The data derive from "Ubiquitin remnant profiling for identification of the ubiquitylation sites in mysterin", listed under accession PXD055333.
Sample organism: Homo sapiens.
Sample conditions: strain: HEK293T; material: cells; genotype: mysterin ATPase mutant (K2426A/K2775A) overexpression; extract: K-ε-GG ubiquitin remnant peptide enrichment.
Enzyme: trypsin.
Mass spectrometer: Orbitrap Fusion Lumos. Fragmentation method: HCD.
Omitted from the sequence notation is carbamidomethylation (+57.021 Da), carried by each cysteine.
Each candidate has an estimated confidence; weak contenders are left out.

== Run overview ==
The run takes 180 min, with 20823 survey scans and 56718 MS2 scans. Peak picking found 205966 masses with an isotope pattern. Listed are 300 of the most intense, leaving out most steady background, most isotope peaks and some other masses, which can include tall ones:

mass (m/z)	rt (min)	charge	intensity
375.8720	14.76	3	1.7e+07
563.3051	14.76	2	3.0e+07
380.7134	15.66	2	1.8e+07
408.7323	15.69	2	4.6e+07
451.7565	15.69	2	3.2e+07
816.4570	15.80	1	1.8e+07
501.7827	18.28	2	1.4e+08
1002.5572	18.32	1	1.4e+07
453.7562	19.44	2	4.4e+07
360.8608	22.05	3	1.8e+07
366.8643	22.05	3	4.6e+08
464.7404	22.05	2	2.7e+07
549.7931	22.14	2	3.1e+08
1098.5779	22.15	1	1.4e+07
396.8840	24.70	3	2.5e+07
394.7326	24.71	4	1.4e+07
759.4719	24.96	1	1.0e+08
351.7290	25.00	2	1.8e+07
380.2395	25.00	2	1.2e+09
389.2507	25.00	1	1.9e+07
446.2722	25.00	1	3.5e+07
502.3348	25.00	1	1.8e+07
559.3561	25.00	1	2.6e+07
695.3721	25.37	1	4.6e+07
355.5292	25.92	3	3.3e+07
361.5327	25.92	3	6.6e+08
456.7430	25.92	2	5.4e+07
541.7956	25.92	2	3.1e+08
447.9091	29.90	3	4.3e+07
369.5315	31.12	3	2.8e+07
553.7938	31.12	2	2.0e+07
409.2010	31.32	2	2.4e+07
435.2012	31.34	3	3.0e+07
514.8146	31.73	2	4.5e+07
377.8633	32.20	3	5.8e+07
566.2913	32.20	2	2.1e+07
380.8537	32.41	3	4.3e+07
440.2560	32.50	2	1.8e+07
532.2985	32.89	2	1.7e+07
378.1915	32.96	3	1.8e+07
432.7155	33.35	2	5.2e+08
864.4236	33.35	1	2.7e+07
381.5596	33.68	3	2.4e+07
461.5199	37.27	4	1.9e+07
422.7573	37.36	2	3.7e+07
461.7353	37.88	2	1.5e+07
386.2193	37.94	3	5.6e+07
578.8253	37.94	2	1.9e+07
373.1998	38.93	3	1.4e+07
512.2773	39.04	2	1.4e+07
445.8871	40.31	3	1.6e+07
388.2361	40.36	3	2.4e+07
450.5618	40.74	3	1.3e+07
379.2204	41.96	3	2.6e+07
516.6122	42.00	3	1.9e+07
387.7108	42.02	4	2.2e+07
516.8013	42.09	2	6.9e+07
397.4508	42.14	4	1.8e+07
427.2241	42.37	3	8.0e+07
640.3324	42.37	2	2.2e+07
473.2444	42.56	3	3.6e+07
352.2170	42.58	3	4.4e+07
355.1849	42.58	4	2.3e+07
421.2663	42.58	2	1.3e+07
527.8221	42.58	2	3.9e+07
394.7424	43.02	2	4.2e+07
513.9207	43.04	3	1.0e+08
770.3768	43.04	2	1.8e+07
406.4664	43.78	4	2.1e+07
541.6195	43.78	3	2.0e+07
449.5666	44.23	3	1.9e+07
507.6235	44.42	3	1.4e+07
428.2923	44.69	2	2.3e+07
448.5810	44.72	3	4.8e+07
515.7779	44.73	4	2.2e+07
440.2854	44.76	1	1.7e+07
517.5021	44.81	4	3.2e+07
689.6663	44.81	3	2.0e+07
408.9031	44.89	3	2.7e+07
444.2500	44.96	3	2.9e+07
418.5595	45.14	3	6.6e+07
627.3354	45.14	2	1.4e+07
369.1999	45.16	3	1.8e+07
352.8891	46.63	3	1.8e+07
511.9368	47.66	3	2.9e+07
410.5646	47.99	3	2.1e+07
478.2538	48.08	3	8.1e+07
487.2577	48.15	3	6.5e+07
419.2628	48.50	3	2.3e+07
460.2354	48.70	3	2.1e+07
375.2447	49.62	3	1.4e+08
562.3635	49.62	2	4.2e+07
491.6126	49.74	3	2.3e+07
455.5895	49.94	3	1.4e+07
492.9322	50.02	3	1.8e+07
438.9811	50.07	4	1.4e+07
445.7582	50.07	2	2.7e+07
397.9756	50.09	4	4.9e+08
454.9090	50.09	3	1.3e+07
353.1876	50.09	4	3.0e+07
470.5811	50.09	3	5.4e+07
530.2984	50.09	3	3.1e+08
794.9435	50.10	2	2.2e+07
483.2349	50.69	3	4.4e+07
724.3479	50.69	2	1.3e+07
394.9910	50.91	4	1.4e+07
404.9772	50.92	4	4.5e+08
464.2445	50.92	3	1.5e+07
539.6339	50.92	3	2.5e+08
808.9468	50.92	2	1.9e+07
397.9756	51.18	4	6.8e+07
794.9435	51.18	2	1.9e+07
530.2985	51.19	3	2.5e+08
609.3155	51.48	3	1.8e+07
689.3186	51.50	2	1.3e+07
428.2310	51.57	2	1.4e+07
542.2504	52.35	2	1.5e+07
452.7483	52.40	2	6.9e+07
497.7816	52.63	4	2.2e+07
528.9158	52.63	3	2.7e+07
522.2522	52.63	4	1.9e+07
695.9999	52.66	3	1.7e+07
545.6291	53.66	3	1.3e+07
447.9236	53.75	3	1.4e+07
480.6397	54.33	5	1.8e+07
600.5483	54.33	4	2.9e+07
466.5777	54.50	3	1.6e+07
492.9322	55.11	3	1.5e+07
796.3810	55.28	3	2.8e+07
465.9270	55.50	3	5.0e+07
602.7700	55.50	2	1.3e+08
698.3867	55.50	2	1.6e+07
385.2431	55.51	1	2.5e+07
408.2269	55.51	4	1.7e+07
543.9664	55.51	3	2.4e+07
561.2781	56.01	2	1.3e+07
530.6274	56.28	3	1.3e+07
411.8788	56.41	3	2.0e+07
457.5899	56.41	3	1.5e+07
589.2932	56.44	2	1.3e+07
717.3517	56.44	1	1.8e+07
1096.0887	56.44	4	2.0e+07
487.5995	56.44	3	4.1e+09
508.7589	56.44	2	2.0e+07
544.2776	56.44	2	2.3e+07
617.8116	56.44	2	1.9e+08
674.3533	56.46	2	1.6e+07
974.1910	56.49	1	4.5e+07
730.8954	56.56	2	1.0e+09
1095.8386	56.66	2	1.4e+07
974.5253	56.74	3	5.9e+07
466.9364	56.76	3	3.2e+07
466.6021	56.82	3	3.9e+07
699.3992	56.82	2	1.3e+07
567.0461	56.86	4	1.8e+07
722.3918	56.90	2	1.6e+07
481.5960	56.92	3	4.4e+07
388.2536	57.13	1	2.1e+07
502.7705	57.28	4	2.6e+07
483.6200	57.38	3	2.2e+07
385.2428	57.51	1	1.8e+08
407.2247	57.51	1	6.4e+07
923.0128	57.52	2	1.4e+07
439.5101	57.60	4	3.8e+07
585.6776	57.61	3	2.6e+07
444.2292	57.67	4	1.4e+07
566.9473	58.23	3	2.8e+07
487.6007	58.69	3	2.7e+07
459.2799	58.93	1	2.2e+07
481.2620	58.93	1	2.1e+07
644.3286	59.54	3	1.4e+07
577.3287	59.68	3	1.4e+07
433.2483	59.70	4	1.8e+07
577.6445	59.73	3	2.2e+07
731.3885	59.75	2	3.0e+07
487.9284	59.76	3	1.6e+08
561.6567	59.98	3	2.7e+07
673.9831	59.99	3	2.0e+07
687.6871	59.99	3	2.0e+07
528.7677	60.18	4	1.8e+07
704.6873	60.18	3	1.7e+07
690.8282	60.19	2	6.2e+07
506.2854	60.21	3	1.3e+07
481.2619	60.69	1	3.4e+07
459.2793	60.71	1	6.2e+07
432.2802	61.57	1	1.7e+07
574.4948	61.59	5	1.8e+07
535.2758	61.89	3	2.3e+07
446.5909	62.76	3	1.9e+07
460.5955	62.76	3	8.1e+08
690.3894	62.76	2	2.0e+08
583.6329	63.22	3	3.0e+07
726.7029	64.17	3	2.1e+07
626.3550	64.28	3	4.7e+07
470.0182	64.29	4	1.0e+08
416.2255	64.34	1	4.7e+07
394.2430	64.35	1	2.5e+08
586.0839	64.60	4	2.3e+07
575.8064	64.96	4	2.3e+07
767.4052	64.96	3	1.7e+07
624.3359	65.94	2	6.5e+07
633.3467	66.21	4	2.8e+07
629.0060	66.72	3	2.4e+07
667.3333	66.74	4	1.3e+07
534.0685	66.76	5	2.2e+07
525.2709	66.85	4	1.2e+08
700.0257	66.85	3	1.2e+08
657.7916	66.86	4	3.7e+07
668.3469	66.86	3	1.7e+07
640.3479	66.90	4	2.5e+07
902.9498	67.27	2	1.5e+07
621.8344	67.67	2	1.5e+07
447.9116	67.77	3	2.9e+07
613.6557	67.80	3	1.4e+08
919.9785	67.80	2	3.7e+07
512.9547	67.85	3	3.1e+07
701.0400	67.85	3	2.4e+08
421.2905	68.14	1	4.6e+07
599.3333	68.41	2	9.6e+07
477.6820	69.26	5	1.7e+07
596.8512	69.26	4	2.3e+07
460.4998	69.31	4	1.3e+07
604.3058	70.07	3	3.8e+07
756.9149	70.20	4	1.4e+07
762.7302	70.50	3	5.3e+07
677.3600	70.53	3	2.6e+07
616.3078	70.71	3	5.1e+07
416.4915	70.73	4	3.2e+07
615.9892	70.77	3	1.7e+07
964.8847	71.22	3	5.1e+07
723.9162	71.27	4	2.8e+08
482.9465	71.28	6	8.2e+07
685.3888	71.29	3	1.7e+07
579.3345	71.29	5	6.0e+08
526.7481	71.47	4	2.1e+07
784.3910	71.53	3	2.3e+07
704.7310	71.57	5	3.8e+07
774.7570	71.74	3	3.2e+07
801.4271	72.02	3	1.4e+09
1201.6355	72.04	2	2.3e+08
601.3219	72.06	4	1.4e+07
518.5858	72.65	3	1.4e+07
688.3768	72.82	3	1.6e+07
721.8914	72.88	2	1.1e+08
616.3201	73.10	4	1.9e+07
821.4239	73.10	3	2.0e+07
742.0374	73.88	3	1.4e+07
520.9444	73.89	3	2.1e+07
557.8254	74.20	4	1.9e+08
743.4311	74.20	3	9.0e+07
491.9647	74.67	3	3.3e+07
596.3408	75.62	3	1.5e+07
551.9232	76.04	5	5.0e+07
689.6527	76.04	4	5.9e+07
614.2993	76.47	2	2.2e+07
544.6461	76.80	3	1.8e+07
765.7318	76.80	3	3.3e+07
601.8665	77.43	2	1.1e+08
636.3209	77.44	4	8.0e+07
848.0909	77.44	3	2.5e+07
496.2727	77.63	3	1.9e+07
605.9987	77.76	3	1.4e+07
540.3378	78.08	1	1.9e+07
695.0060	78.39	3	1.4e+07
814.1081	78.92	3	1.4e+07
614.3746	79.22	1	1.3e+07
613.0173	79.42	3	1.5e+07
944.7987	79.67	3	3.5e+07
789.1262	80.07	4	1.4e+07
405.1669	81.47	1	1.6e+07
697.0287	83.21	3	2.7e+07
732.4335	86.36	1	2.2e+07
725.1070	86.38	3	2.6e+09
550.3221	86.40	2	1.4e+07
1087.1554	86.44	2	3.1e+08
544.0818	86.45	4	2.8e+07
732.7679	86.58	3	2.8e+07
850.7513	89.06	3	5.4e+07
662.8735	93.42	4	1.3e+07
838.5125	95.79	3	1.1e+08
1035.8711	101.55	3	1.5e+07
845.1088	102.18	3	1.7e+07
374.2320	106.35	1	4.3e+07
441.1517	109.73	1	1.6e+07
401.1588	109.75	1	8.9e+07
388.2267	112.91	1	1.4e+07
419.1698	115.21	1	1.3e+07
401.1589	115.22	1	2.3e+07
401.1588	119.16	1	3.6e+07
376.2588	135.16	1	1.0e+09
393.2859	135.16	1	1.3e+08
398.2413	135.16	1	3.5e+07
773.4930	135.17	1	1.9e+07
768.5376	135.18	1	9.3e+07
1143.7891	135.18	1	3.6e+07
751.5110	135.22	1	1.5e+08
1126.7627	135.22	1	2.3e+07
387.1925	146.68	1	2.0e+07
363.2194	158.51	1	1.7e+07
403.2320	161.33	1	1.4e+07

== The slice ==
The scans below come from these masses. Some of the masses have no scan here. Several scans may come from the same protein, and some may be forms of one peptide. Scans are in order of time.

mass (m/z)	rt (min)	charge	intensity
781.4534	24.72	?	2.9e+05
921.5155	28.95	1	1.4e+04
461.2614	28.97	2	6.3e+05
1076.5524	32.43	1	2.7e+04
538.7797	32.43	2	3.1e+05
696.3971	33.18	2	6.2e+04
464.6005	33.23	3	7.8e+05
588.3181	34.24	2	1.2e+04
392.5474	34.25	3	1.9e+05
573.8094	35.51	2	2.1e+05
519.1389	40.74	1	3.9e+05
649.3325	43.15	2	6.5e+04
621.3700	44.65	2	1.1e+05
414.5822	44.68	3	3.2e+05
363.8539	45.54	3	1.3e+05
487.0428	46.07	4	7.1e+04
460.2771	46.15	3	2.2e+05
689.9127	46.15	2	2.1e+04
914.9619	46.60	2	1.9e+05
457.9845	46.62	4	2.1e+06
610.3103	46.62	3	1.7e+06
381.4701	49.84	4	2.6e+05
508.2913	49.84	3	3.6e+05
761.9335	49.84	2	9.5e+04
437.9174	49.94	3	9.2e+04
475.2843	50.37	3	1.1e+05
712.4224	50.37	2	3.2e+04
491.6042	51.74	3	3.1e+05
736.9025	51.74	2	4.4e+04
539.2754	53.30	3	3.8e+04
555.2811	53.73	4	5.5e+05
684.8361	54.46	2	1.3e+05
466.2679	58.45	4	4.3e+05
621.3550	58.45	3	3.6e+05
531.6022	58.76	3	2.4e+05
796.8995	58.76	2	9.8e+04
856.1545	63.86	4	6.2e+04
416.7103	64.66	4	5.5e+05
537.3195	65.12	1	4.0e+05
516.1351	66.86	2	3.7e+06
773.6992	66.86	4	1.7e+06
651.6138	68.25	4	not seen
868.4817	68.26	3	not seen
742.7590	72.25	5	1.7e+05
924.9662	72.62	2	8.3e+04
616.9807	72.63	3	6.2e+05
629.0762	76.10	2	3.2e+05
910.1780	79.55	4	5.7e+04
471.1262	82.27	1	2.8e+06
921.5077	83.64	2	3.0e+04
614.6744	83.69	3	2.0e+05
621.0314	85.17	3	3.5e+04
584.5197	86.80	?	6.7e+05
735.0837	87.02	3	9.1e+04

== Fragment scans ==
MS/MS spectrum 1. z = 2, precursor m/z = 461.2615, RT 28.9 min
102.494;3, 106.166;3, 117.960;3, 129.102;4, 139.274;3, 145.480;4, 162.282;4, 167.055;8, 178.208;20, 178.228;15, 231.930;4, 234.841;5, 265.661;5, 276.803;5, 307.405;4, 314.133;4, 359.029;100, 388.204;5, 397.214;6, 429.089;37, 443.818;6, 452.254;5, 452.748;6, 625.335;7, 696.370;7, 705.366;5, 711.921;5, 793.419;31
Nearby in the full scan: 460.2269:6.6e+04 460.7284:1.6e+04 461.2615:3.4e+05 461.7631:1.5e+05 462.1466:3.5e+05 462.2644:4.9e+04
Proposed peptide: KPATSYVR - 0.90
Interpreted peaks: 793.419 [y7], 625.335 [y5], 696.370 [y6], 397.214 [y7(2+)], 452.748 [p-NH3(2+)], 452.254 [p-H2O(2+)], 388.204 [y7-H2O(2+)]

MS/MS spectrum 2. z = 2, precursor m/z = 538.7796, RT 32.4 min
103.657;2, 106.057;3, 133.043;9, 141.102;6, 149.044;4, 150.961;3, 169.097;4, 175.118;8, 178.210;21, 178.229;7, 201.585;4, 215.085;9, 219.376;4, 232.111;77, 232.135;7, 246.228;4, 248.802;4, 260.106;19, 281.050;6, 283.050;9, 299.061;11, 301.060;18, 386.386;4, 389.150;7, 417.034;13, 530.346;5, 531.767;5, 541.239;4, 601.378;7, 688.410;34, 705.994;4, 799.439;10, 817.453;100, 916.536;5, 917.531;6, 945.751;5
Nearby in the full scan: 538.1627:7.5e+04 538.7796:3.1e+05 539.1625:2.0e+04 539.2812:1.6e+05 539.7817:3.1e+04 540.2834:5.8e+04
Proposed peptide: CVESAK[GG]IR - 0.99
Interpreted peaks: 817.453 [y6], 232.111 [a2], 688.410 [y5], 260.106 [b2], 799.439 [y6-H2O], 133.043 [a1], 175.118 [y1], 389.150 [b3], 601.378 [y4], 530.346 [y3]

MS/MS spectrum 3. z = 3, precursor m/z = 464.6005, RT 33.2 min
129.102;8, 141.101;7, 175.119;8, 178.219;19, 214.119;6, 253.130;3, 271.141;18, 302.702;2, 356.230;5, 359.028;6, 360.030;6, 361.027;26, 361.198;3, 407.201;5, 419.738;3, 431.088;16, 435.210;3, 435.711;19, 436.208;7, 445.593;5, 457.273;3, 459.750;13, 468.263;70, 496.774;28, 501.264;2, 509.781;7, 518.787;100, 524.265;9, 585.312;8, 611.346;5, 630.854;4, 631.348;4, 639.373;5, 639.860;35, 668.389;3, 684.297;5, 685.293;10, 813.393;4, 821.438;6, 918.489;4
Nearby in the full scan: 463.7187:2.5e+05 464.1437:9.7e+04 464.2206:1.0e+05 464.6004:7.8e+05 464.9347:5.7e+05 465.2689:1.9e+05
Proposed peptide: LK[GG]TPPRPQGQR - 0.99
Interpreted peaks: 518.787 [y9(2+)], 468.263 [y8(2+)], 639.860 [y10(2+)], 459.750 [y8-NH3(2+)], 585.312 [y5], 175.119 [y1], 509.781 [y9-H2O(2+)], 821.438 [y7-NH3], 356.230 [b2], 631.348 [y10-NH3(2+)], 630.854 [y10-H2O(2+)], 918.489 [y8-NH3], 457.273 [b3], 419.738 [y7(2+)]

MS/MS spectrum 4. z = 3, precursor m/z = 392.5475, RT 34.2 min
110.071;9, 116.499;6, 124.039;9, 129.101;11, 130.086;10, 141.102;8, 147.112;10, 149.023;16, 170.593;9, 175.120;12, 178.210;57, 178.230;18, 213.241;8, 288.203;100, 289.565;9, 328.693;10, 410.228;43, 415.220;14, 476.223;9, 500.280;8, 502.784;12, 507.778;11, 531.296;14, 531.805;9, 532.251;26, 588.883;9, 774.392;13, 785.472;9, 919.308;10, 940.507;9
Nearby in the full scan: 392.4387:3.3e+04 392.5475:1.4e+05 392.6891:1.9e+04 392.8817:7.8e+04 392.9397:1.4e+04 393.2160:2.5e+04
Proposed peptide: NK[GG]YRPDLR - 0.99
Interpreted peaks: 288.203 [y2], 410.228 [y6(2+)], 532.251 [int YRPD], 531.296 [y7(2+)], 175.120 [y1], 328.693 [y5(2+)], 500.280 [y4]

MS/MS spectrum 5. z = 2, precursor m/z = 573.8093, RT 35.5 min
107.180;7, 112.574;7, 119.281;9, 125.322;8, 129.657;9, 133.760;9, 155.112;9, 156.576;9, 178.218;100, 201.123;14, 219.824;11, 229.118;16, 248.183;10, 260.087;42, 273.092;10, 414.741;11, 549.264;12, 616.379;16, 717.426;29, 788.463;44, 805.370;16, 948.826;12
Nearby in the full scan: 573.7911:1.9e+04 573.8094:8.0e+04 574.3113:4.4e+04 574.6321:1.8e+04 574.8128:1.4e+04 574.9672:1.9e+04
Proposed peptide: SGDVATGLK[GG]GK - 0.55 or SGDVATGLKGK[GG] - 0.35
Interpreted peaks, taking the likeliest candidate: 788.463 [y7], 260.087 [b3], 717.426 [y6], 616.379 [y5]

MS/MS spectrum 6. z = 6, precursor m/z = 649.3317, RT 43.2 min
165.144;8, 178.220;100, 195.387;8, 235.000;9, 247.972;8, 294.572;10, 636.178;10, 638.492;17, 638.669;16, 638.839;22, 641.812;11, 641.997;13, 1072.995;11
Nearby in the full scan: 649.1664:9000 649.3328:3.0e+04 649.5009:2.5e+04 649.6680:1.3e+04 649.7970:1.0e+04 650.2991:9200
Proposed peptide: unknown

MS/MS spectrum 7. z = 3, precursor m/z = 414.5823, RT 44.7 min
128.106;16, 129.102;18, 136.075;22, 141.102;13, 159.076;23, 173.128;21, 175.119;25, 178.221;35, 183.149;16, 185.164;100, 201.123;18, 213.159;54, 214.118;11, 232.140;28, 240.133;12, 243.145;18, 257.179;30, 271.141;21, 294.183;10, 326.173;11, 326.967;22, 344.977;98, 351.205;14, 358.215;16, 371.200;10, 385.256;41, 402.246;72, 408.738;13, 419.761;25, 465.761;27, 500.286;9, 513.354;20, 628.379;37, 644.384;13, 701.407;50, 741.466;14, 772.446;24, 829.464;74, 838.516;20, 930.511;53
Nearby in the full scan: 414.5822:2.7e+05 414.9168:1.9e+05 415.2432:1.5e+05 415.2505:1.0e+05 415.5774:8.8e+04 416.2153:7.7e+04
Proposed peptide: VLVTGAGK[GG]GIGR - 0.99
Interpreted peaks: 185.164 [a2], 829.464 [y8], 402.246 [y4], 213.159 [b2], 930.511 [y9], 701.407 [y6], 232.140 [y2], 465.761 [y9(2+)], 175.119 [y1], 772.446 [y7], 159.076 [int TG], 173.128 [int VT-CO], 201.123 [int VT], 351.205 [y6(2+)], 644.384 [y5]

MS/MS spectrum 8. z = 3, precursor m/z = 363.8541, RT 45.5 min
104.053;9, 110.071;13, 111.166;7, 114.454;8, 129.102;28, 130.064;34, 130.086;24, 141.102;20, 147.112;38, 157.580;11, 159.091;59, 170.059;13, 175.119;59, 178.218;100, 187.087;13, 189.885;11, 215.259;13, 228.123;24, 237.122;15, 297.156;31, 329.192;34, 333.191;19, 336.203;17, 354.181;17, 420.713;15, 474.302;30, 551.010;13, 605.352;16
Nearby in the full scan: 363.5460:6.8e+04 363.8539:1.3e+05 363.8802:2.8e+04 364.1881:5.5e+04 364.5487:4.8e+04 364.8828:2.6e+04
Proposed peptide: no reliable match

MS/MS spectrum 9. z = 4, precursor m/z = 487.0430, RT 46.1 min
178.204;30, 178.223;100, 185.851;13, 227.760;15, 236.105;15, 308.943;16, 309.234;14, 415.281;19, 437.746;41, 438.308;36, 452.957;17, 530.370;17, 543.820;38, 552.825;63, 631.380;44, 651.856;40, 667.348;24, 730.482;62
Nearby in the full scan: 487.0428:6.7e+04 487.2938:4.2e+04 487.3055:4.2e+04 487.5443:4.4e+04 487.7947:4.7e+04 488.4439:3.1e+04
Proposed peptide: KPIVPQKEPSPLLEK[GG]K - 0.40 or KPIVPQKEPSPLLEKK[GG] - 0.15
Interpreted peaks, taking the likeliest candidate: 552.825 [b10(2+)], 631.380 [y4], 543.820 [b10-H2O(2+)], 438.308 [b4]

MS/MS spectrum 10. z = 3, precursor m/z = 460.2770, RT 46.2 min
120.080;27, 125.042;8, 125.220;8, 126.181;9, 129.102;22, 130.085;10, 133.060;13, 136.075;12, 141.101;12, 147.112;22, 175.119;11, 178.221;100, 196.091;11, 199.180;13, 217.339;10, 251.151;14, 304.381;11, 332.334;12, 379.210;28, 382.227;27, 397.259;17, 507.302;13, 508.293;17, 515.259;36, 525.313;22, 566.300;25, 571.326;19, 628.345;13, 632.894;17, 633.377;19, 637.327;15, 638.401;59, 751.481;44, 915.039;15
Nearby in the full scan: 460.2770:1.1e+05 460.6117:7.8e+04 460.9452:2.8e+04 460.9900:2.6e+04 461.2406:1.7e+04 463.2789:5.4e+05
Proposed peptide: K[GG]GNTLLLQHLK - 0.99
Interpreted peaks: 638.401 [y5], 751.481 [y6], 515.259 [b4], 379.210 [int LQH], 147.112 [y1], 525.313 [y4], 129.102 [y1-H2O], 397.259 [y3], 508.293 [y4-NH3], 628.345 [b5], 507.302 [y4-H2O], 130.085 [y1-NH3]

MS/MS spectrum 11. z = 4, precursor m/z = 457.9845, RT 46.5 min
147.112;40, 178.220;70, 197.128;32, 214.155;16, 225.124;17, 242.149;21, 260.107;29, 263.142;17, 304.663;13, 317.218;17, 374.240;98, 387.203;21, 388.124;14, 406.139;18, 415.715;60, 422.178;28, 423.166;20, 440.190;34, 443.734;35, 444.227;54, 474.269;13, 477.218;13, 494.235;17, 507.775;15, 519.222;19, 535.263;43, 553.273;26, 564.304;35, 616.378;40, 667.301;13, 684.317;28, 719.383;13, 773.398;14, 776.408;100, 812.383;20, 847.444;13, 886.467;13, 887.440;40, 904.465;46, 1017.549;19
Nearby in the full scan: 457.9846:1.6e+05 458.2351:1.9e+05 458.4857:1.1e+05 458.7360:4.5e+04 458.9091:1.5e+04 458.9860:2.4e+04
Proposed peptide: NSHTIMQIQCK[GG]GGLK - 0.99
Interpreted peaks: 776.408 [y6], 374.240 [y4], 444.227 [y7-NH3(2+)], 904.465 [y7], 535.263 [b5-H2O], 147.112 [y1], 887.440 [y7-NH3], 616.378 [y5], 440.190 [b4], 260.107 [int MQ], 422.178 [b4-H2O], 684.317 [b6], 553.273 [b5], 242.149 [int QI], 423.166 [b4-NH3], 1017.549 [y8], 317.218 [y3], 214.155 [int QI-CO]

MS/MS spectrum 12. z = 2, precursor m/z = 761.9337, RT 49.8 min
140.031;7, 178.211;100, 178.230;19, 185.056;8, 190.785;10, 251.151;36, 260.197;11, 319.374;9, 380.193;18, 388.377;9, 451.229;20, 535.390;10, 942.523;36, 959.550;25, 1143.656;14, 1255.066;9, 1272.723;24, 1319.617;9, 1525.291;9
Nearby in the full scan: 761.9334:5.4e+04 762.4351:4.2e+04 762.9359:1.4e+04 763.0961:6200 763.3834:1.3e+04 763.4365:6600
Proposed peptide: HLEVLNVSENKLK - 0.90
Interpreted peaks: 251.151 [b2], 1272.723 [y11], 380.193 [b3], 260.197 [y2]

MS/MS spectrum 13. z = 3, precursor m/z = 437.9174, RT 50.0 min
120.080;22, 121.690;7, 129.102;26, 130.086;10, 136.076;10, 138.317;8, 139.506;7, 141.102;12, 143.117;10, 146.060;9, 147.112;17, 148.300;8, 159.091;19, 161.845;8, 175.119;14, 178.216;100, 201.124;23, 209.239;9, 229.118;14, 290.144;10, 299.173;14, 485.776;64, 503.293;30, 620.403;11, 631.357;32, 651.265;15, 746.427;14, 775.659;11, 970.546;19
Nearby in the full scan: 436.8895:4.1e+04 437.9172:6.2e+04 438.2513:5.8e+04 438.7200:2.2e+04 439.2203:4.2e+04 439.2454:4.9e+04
Proposed peptide: LDIPK[GG]QSIQR - 0.99
Interpreted peaks: 485.776 [y7(2+)], 631.357 [y5], 503.293 [y4], 201.124 [a2], 970.546 [y7], 229.118 [b2], 175.119 [y1]

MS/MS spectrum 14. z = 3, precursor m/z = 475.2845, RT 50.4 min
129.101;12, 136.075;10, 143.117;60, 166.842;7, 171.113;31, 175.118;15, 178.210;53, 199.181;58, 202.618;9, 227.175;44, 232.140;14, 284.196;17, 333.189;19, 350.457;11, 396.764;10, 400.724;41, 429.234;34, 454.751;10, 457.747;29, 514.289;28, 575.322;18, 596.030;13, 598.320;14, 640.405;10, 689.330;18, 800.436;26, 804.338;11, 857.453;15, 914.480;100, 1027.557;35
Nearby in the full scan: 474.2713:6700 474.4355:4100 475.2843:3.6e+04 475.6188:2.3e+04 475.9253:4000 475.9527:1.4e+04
Proposed peptide: AVILIGGPQK[GG]GTR - 0.99
Interpreted peaks: 914.480 [y8], 143.117 [a2], 199.181 [int IL-CO], 227.175 [int IL], 400.724 [y6(2+)], 1027.557 [y9], 429.234 [y7(2+)], 171.113 [b2], 457.747 [y8(2+)], 514.289 [y9(2+)], 800.436 [y6], 333.189 [y3], 575.322 [y4], 284.196 [b3], 857.453 [y7], 175.118 [y1]

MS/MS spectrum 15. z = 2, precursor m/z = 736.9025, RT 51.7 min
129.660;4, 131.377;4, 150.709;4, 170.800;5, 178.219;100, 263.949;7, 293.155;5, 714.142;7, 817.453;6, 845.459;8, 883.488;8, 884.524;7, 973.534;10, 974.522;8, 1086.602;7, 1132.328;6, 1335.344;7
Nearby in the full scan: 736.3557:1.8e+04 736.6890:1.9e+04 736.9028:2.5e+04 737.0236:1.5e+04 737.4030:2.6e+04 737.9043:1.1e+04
Proposed peptide: WSLLQQQK[GG]TAR - 0.90
Interpreted peaks: 973.534 [y7], 845.459 [y6], 1086.602 [y8]

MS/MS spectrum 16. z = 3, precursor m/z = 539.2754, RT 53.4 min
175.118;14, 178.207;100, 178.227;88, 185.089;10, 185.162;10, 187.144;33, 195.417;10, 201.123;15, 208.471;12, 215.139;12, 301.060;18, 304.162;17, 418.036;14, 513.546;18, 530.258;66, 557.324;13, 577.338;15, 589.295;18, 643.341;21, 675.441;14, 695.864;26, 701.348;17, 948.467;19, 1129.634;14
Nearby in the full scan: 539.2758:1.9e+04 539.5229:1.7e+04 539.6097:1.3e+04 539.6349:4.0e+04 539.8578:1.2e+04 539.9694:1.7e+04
Proposed peptide: TLNK[GG]CEILPEER - 0.90
Interpreted peaks: 530.258 [y4], 187.144 [a2], 643.341 [y5], 304.162 [y2], 701.348 [y10(2+)], 175.118 [y1], 215.139 [b2]

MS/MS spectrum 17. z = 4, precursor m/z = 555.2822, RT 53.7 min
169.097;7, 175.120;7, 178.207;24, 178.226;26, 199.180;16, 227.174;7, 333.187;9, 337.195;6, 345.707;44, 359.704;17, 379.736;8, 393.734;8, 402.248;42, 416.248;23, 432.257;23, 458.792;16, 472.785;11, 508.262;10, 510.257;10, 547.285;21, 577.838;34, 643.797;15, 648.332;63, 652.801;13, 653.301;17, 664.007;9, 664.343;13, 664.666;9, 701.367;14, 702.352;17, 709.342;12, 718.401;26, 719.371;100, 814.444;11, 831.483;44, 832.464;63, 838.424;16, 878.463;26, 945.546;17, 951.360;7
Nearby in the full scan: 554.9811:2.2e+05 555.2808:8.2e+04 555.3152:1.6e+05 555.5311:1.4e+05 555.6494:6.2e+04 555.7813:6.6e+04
Proposed peptide: unknown

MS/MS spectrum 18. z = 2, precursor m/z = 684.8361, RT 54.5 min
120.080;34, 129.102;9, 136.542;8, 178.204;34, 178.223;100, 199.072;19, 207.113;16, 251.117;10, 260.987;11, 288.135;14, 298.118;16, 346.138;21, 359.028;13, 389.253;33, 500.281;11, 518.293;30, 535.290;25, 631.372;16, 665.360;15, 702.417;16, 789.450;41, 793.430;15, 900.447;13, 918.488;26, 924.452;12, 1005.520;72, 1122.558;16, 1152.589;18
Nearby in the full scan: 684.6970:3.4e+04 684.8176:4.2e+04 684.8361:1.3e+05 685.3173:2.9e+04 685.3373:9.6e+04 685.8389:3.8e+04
Proposed peptide: [Acetyl]-SSFSESALEK[GG]K - 0.95
Interpreted peaks: 1005.520 [y8], 789.450 [y6], 120.080 [F immonium], 389.253 [y2], 518.293 [y3], 918.488 [y7], 346.138 [b3-H2O], 199.072 [b2-H2O], 1152.589 [y9], 702.417 [y5], 631.372 [y4], 500.281 [y3-H2O], 129.102 [y1-H2O]

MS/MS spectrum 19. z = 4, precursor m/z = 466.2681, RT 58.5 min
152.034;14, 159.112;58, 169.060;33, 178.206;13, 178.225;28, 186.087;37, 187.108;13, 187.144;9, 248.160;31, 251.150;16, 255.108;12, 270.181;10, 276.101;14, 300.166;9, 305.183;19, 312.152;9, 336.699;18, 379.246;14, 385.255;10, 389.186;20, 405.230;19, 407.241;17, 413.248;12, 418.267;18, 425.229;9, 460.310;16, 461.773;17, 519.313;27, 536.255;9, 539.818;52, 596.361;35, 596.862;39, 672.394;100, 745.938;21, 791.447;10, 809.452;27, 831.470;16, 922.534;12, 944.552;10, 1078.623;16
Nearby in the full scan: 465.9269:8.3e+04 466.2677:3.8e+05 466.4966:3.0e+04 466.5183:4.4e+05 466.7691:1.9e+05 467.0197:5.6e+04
Proposed peptide: GQSVGK[GG]LGVLHPDVITK - 0.99
Interpreted peaks: 672.394 [y6], 159.112 [int SV-CO], 539.818 [y10(2+)], 596.862 [y11(2+) 13C], 186.087 [b2], 596.361 [y11(2+)], 169.060 [b2-NH3], 248.160 [y2], 809.452 [y7], 745.938 [y13(2+)], 405.230 [y7(2+)], 336.699 [y6(2+)], 407.241 [int GVLH], 461.773 [y8(2+)], 460.310 [y4], 251.150 [int LH], 1078.623 [y10], 187.108 [int SV], 255.108 [b3-H2O], 413.248 [int GK[GG]L], 922.534 [y8], 791.447 [y7-H2O], 270.181 [int LGV], 300.166 [int GK[GG]]

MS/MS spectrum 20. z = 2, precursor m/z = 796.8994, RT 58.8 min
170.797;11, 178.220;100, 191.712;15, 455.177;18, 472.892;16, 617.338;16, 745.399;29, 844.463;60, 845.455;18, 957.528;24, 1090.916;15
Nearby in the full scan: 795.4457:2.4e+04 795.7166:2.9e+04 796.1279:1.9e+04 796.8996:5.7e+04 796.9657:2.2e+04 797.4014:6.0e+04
Proposed peptide: EIDDYIVQAK[GG]ER - 0.90
Interpreted peaks: 844.463 [y6], 745.399 [y5], 455.177 [b4-H2O], 617.338 [y4]

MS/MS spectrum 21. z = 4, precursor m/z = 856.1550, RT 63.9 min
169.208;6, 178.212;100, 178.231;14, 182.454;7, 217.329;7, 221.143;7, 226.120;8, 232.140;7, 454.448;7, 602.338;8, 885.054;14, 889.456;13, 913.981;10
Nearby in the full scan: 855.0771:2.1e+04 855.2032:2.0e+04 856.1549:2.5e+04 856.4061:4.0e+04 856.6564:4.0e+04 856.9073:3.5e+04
Proposed peptide: MPTFESEETKDTEAPTAPQNSQLTWK[GG]QGR - 0.60
Interpreted peaks: 889.456 [y6], 602.338 [y4], 232.140 [y2]

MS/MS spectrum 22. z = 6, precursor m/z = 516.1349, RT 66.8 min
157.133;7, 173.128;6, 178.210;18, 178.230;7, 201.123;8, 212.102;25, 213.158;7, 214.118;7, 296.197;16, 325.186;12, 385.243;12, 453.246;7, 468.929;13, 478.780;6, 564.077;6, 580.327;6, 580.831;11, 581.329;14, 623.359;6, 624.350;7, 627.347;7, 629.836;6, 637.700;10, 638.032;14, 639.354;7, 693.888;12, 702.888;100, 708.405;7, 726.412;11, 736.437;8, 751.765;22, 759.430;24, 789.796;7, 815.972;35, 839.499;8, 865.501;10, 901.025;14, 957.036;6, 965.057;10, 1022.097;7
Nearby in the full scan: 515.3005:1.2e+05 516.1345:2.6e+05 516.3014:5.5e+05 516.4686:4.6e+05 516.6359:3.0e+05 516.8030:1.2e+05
Proposed peptide: VTIAQGGVLPNIQAVLLPK[GG]KTESHHKAK - 0.30 or VTIAQGGVLPNIQAVLLPKKTESHHK[GG]AK - 0.30 or VTIAQGGVLPNIQAVLLPKK[GG]TESHHKAK - 0.25
Interpreted peaks, taking the likeliest candidate: 702.888 [y11(2+)], 815.972 [y13(2+)], 212.102 [int PN], 759.430 [y12(2+)], 751.765 [y19(3+)], 296.197 [b3-H2O], 901.025 [y15(2+)], 468.929 [y11(3+)], 693.888 [y11-H2O(2+)], 325.186 [int LPN], 385.243 [b4], 726.412 [b8], 965.057 [y16(2+)], 865.501 [y14(2+)], 201.123 [b2], 839.499 [b9], 627.347 [b7], 708.405 [b8-H2O], 453.246 [int PNIQ], 214.118 [int GGV], 213.158 [int VL], 173.128 [a2]

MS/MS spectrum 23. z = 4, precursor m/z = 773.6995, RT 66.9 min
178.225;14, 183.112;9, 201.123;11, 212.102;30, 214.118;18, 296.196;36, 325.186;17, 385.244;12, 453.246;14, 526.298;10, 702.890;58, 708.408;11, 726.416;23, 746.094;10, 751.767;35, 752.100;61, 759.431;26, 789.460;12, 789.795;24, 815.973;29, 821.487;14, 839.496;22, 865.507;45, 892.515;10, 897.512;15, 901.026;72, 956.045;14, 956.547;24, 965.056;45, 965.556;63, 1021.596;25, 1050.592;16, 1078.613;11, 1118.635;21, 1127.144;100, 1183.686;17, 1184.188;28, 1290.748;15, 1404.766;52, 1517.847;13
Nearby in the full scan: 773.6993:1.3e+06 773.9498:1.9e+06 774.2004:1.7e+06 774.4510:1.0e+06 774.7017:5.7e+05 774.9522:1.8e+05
Proposed peptide: VTIAQGGVLPNIQAVLLPKKTESHHK[GG]AK - 0.35 or VTIAQGGVLPNIQAVLLPK[GG]KTESHHKAK - 0.25 or VTIAQGGVLPNIQAVLLPKK[GG]TESHHKAK - 0.25
Interpreted peaks, taking the likeliest candidate: 1127.144 [y19(2+)], 901.026 [y15(2+)], 965.556 [y16(2+) 13C], 752.100 [y19(3+) 13C], 702.890 [y11(2+)], 1404.766 [y11], 965.056 [y16(2+)], 865.507 [y14(2+)], 296.196 [b3-H2O], 751.767 [y19(3+)], 212.102 [int PN], 815.973 [y13(2+)], 1184.188 [y20(2+) 13C], 759.431 [y12(2+)], 1021.596 [y17(2+)], 956.547 [y16-NH3(2+)], 789.795 [y20(3+) 13C], 726.416 [b8], 839.496 [b9], 1118.635 [y19-NH3(2+)], 214.118 [int GGV], 1183.686 [y20(2+)], 325.186 [int LPN], 1050.592 [b11], 956.045 [y16-H2O(2+)], 453.246 [int PNIQ], 821.487 [b9-H2O], 1517.847 [y12], 385.244 [b4], 789.460 [y20(3+)], 201.123 [b2], 1078.613 [y18(2+)], 708.408 [b8-H2O], 892.515 [y15-NH3(2+)], 183.112 [b2-H2O]

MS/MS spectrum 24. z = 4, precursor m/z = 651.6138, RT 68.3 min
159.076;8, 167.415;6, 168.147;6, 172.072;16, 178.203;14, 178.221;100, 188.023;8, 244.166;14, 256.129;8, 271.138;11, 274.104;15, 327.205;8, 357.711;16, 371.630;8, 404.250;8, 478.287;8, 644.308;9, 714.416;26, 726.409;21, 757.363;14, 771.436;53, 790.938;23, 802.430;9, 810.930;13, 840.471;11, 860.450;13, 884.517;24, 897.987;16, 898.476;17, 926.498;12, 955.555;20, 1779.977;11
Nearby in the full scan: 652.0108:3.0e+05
Proposed peptide: GNVYIHPTAK[GG]VAPSAVLGPNVSIGK - 0.90
Interpreted peaks: 771.436 [y8], 714.416 [y7], 884.517 [y9], 172.072 [b2], 357.711 [y7(2+)], 810.930 [b15(2+)], 860.450 [b16(2+)], 271.138 [b3], 256.129 [int APS], 404.250 [y4]

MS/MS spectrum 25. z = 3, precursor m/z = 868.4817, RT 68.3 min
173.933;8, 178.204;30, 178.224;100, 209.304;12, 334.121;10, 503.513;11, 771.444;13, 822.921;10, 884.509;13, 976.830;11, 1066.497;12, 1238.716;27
Proposed peptide: GNVYIHPTAK[GG]VAPSAVLGPNVSIGK - 0.60
Interpreted peaks: 1238.716 [y13], 884.509 [y9], 771.444 [y8]

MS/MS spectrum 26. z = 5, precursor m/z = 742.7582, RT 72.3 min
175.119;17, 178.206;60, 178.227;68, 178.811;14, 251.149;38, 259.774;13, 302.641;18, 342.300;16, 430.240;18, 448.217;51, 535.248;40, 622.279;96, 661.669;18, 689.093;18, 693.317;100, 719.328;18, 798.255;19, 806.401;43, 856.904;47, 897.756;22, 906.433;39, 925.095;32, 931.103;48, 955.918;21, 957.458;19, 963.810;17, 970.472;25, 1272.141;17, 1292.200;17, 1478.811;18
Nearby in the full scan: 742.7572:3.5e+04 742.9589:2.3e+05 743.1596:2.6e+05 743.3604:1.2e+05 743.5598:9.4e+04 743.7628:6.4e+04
Proposed peptide: LHSFESHK[GG]DEIFQVQWSPHNETILASSGTDR - 0.90
Interpreted peaks: 693.317 [y7], 622.279 [y6], 448.217 [y4], 931.103 [b22(3+)], 856.904 [b13(2+)], 806.401 [y8], 535.248 [y5], 906.433 [b14(2+)], 251.149 [b2], 970.472 [b15(2+)], 302.641 [y6-H2O(2+)], 175.119 [y1]

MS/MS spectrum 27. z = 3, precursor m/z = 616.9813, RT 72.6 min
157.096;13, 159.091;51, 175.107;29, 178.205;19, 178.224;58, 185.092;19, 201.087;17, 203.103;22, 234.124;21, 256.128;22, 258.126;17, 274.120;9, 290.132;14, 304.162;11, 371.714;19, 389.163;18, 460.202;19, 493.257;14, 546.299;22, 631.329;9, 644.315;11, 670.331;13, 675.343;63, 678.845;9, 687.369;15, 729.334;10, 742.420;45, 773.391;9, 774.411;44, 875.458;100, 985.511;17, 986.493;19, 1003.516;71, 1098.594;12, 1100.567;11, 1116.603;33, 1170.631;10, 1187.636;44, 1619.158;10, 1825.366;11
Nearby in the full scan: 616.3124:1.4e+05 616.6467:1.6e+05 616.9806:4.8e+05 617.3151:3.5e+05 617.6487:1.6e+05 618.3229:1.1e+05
Proposed peptide: TTAAMWALQTVEK[GG]ER - 0.99
Interpreted peaks: 875.458 [y6], 1003.516 [y7], 675.343 [y4], 159.091 [W immonium], 774.411 [y5], 1187.636 [y9], 1116.603 [y8], 175.107 [a2], 546.299 [y3], 203.103 [b2], 256.128 [b3-H2O], 460.202 [int AAMW], 185.092 [b2-H2O], 986.493 [y7-NH3], 389.163 [int AMW], 985.511 [y7-H2O], 258.126 [int WA], 687.369 [y10(2+)], 493.257 [y7-H2O(2+)], 1098.594 [y8-H2O], 304.162 [y2], 773.391 [b13(2+)], 678.845 [y10-NH3(2+)], 274.120 [int AAM]

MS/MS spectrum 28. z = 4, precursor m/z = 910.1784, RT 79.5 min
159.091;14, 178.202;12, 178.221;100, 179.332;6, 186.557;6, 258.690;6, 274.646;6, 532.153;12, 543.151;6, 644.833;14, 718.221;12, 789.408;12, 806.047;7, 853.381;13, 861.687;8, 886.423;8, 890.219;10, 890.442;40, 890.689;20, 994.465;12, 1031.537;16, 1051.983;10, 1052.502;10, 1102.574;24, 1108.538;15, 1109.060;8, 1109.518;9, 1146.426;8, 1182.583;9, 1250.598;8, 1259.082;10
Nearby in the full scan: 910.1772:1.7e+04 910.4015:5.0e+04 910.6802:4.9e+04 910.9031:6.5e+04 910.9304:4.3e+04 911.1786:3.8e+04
Proposed peptide: none found

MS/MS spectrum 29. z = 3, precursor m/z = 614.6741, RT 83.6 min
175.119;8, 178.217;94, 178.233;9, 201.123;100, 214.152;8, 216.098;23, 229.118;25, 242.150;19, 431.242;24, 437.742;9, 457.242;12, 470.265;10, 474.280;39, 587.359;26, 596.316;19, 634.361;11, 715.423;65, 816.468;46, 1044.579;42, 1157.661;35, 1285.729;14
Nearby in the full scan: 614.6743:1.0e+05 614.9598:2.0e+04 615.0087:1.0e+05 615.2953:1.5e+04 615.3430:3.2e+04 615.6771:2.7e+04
Proposed peptide: DISQLQIDLTGALGK[GG]R - 0.99
Interpreted peaks: 201.123 [a2], 715.423 [y6], 816.468 [y7], 1044.579 [y9], 474.280 [y3], 1157.661 [y10], 587.359 [y4], 229.118 [b2], 216.098 [int SQ], 242.150 [int QL], 1285.729 [y11], 457.242 [int SQLQ], 634.361 [y11-H2O(2+)], 175.119 [y1]

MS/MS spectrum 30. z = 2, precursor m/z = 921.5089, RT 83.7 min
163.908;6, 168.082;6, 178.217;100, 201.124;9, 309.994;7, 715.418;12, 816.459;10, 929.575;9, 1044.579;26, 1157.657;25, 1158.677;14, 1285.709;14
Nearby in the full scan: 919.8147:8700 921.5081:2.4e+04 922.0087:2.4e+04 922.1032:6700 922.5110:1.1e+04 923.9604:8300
Same neutral mass as scan 29, at another charge and at about the same time. Recurring here: scan 29's y6, y7, y9, y10 and y11.
Proposed peptide: DISQLQIDLTGALGK[GG]R - 0.90
Interpreted peaks: 1044.579 [y9], 1157.657 [y10], 1285.709 [y11], 715.418 [y6], 816.459 [y7], 201.124 [a2]

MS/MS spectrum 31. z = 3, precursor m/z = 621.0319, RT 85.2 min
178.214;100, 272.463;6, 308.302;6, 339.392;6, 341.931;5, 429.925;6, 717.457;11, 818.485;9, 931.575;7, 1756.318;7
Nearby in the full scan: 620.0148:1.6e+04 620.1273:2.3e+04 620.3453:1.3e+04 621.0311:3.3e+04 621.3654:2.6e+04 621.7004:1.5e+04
Proposed peptide: LK[GG]FPSGSVLTGTLSVLK - 0.60
Interpreted peaks: 717.457 [y7], 818.485 [y8], 931.575 [y9]

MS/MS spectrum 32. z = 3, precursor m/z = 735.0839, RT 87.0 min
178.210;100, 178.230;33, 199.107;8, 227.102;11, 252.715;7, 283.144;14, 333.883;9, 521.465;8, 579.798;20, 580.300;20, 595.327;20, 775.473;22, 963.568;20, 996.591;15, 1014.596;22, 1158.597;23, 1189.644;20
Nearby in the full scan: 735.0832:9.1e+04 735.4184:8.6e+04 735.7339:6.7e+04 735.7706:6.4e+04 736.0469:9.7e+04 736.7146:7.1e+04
Proposed peptide: LPYK[GG]VLSVPESTPFTAVLK - 0.60
Interpreted peaks: 775.473 [y7], 1014.596 [b8], 1189.644 [y11], 595.327 [y11(2+)], 963.568 [y9], 996.591 [b8-H2O]

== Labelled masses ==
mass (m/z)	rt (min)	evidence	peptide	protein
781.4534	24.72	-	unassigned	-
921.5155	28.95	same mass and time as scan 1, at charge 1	KPATSYVR	RPL28
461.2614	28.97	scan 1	KPATSYVR	RPL28
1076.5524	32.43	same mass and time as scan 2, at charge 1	CVESAK[GG]IR	GABARAPL2
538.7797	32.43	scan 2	CVESAK[GG]IR	GABARAPL2
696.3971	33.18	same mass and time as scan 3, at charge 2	LK[GG]TPPRPQGQR	RNF5
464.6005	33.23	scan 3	LK[GG]TPPRPQGQR	RNF5
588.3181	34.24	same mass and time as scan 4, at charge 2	NK[GG]YRPDLR	RPL28
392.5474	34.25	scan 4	NK[GG]YRPDLR	RPL28
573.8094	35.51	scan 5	SGDVATGLK[GG]GK (site uncertain)	TTC27
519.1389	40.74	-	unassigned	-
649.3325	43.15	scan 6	unassigned	-
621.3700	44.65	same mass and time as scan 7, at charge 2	VLVTGAGK[GG]GIGR	DCXR
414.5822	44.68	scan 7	VLVTGAGK[GG]GIGR	DCXR
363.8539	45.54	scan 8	unassigned	-
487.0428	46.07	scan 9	KPIVPQKEPSPLLEK[GG]K (only a guess)	PBRM1, if the peptide is right
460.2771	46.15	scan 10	K[GG]GNTLLLQHLK	UBE2Q1
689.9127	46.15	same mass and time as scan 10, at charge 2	K[GG]GNTLLLQHLK	UBE2Q1
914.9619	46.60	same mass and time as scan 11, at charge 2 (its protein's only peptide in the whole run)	NSHTIMQIQCK[GG]GGLK	PIK3CA (rests on one peptide)
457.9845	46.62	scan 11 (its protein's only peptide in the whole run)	NSHTIMQIQCK[GG]GGLK	PIK3CA (rests on one peptide)
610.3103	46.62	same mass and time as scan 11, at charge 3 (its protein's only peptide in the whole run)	NSHTIMQIQCK[GG]GGLK	PIK3CA (rests on one peptide)
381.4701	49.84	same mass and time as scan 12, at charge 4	HLEVLNVSENKLK	TBCE
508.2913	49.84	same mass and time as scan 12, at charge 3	HLEVLNVSENKLK	TBCE
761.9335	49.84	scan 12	HLEVLNVSENKLK	TBCE
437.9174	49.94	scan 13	LDIPK[GG]QSIQR	ARPC1A
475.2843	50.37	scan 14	AVILIGGPQK[GG]GTR	GMPPA
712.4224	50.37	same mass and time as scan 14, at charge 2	AVILIGGPQK[GG]GTR	GMPPA
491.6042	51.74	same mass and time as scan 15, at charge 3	WSLLQQQK[GG]TAR	KRT8 (or a close relative)
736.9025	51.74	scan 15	WSLLQQQK[GG]TAR	KRT8 (or a close relative)
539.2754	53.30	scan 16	TLNK[GG]CEILPEER	TBCE
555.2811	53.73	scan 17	unassigned	-
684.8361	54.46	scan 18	[Acetyl]-SSFSESALEK[GG]K	RPRD1B
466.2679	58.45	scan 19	GQSVGK[GG]LGVLHPDVITK	FARSB
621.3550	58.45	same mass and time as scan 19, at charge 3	GQSVGK[GG]LGVLHPDVITK	FARSB
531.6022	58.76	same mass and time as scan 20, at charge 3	EIDDYIVQAK[GG]ER	REEP3
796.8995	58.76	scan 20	EIDDYIVQAK[GG]ER	REEP3
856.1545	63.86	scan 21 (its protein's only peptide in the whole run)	MPTFESEETKDTEAPTAPQNSQLTWK[GG]QGR (uncertain)	STRN3, if the peptide is right (rests on one peptide)
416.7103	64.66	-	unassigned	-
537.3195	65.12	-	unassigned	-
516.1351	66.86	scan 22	VTIAQGGVLPNIQAVLLPK[GG]KTESHHKAK (site uncertain)	H2AC7 (or a close relative)
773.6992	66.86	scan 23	VTIAQGGVLPNIQAVLLPKKTESHHK[GG]AK (site uncertain)	H2AC7 (or a close relative)
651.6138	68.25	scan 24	GNVYIHPTAK[GG]VAPSAVLGPNVSIGK	GMPPA
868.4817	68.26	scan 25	GNVYIHPTAK[GG]VAPSAVLGPNVSIGK (uncertain)	GMPPA, if the peptide is right
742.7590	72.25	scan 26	LHSFESHK[GG]DEIFQVQWSPHNETILASSGTDR	RBBP4
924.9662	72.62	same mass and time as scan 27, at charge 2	TTAAMWALQTVEK[GG]ER	TMEM205
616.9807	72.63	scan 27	TTAAMWALQTVEK[GG]ER	TMEM205
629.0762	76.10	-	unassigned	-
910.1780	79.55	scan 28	unassigned	-
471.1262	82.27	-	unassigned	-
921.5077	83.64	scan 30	DISQLQIDLTGALGK[GG]R	TTC27
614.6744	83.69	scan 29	DISQLQIDLTGALGK[GG]R	TTC27
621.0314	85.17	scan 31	LK[GG]FPSGSVLTGTLSVLK (uncertain)	TBCE, if the peptide is right
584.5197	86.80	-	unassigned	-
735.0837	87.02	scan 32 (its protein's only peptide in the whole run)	LPYK[GG]VLSVPESTPFTAVLK (uncertain)	UFM1, if the peptide is right (rests on one peptide)

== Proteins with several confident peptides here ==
- Scans 1 and 4: 2 peptides of Large ribosomal subunit protein eL28 (RPL28, P46779). These scans cover residues 72-79 and 100-107 of its 137 residues.
- Scans 5, 29 and 30: 2 peptides of Tetratricopeptide repeat protein 27 (TTC27, Q6P3X3). These scans cover residues 259-274 and 683-693 of its 843 residues.
- Scans 12 and 16: 2 peptides of Tubulin-specific chaperone E (TBCE, Q15813). These scans cover residues 180-192 and 367-378 of its 527 residues. Scan 31 may belong here too.
- Scans 14 and 24: 2 peptides of Mannose-1-phosphate guanylyltransferase regulatory subunit alpha (GMPPA, Q96IJ6). These scans cover residues 4-16 and 285-309 of its 420 residues. Scan 25 may belong here too.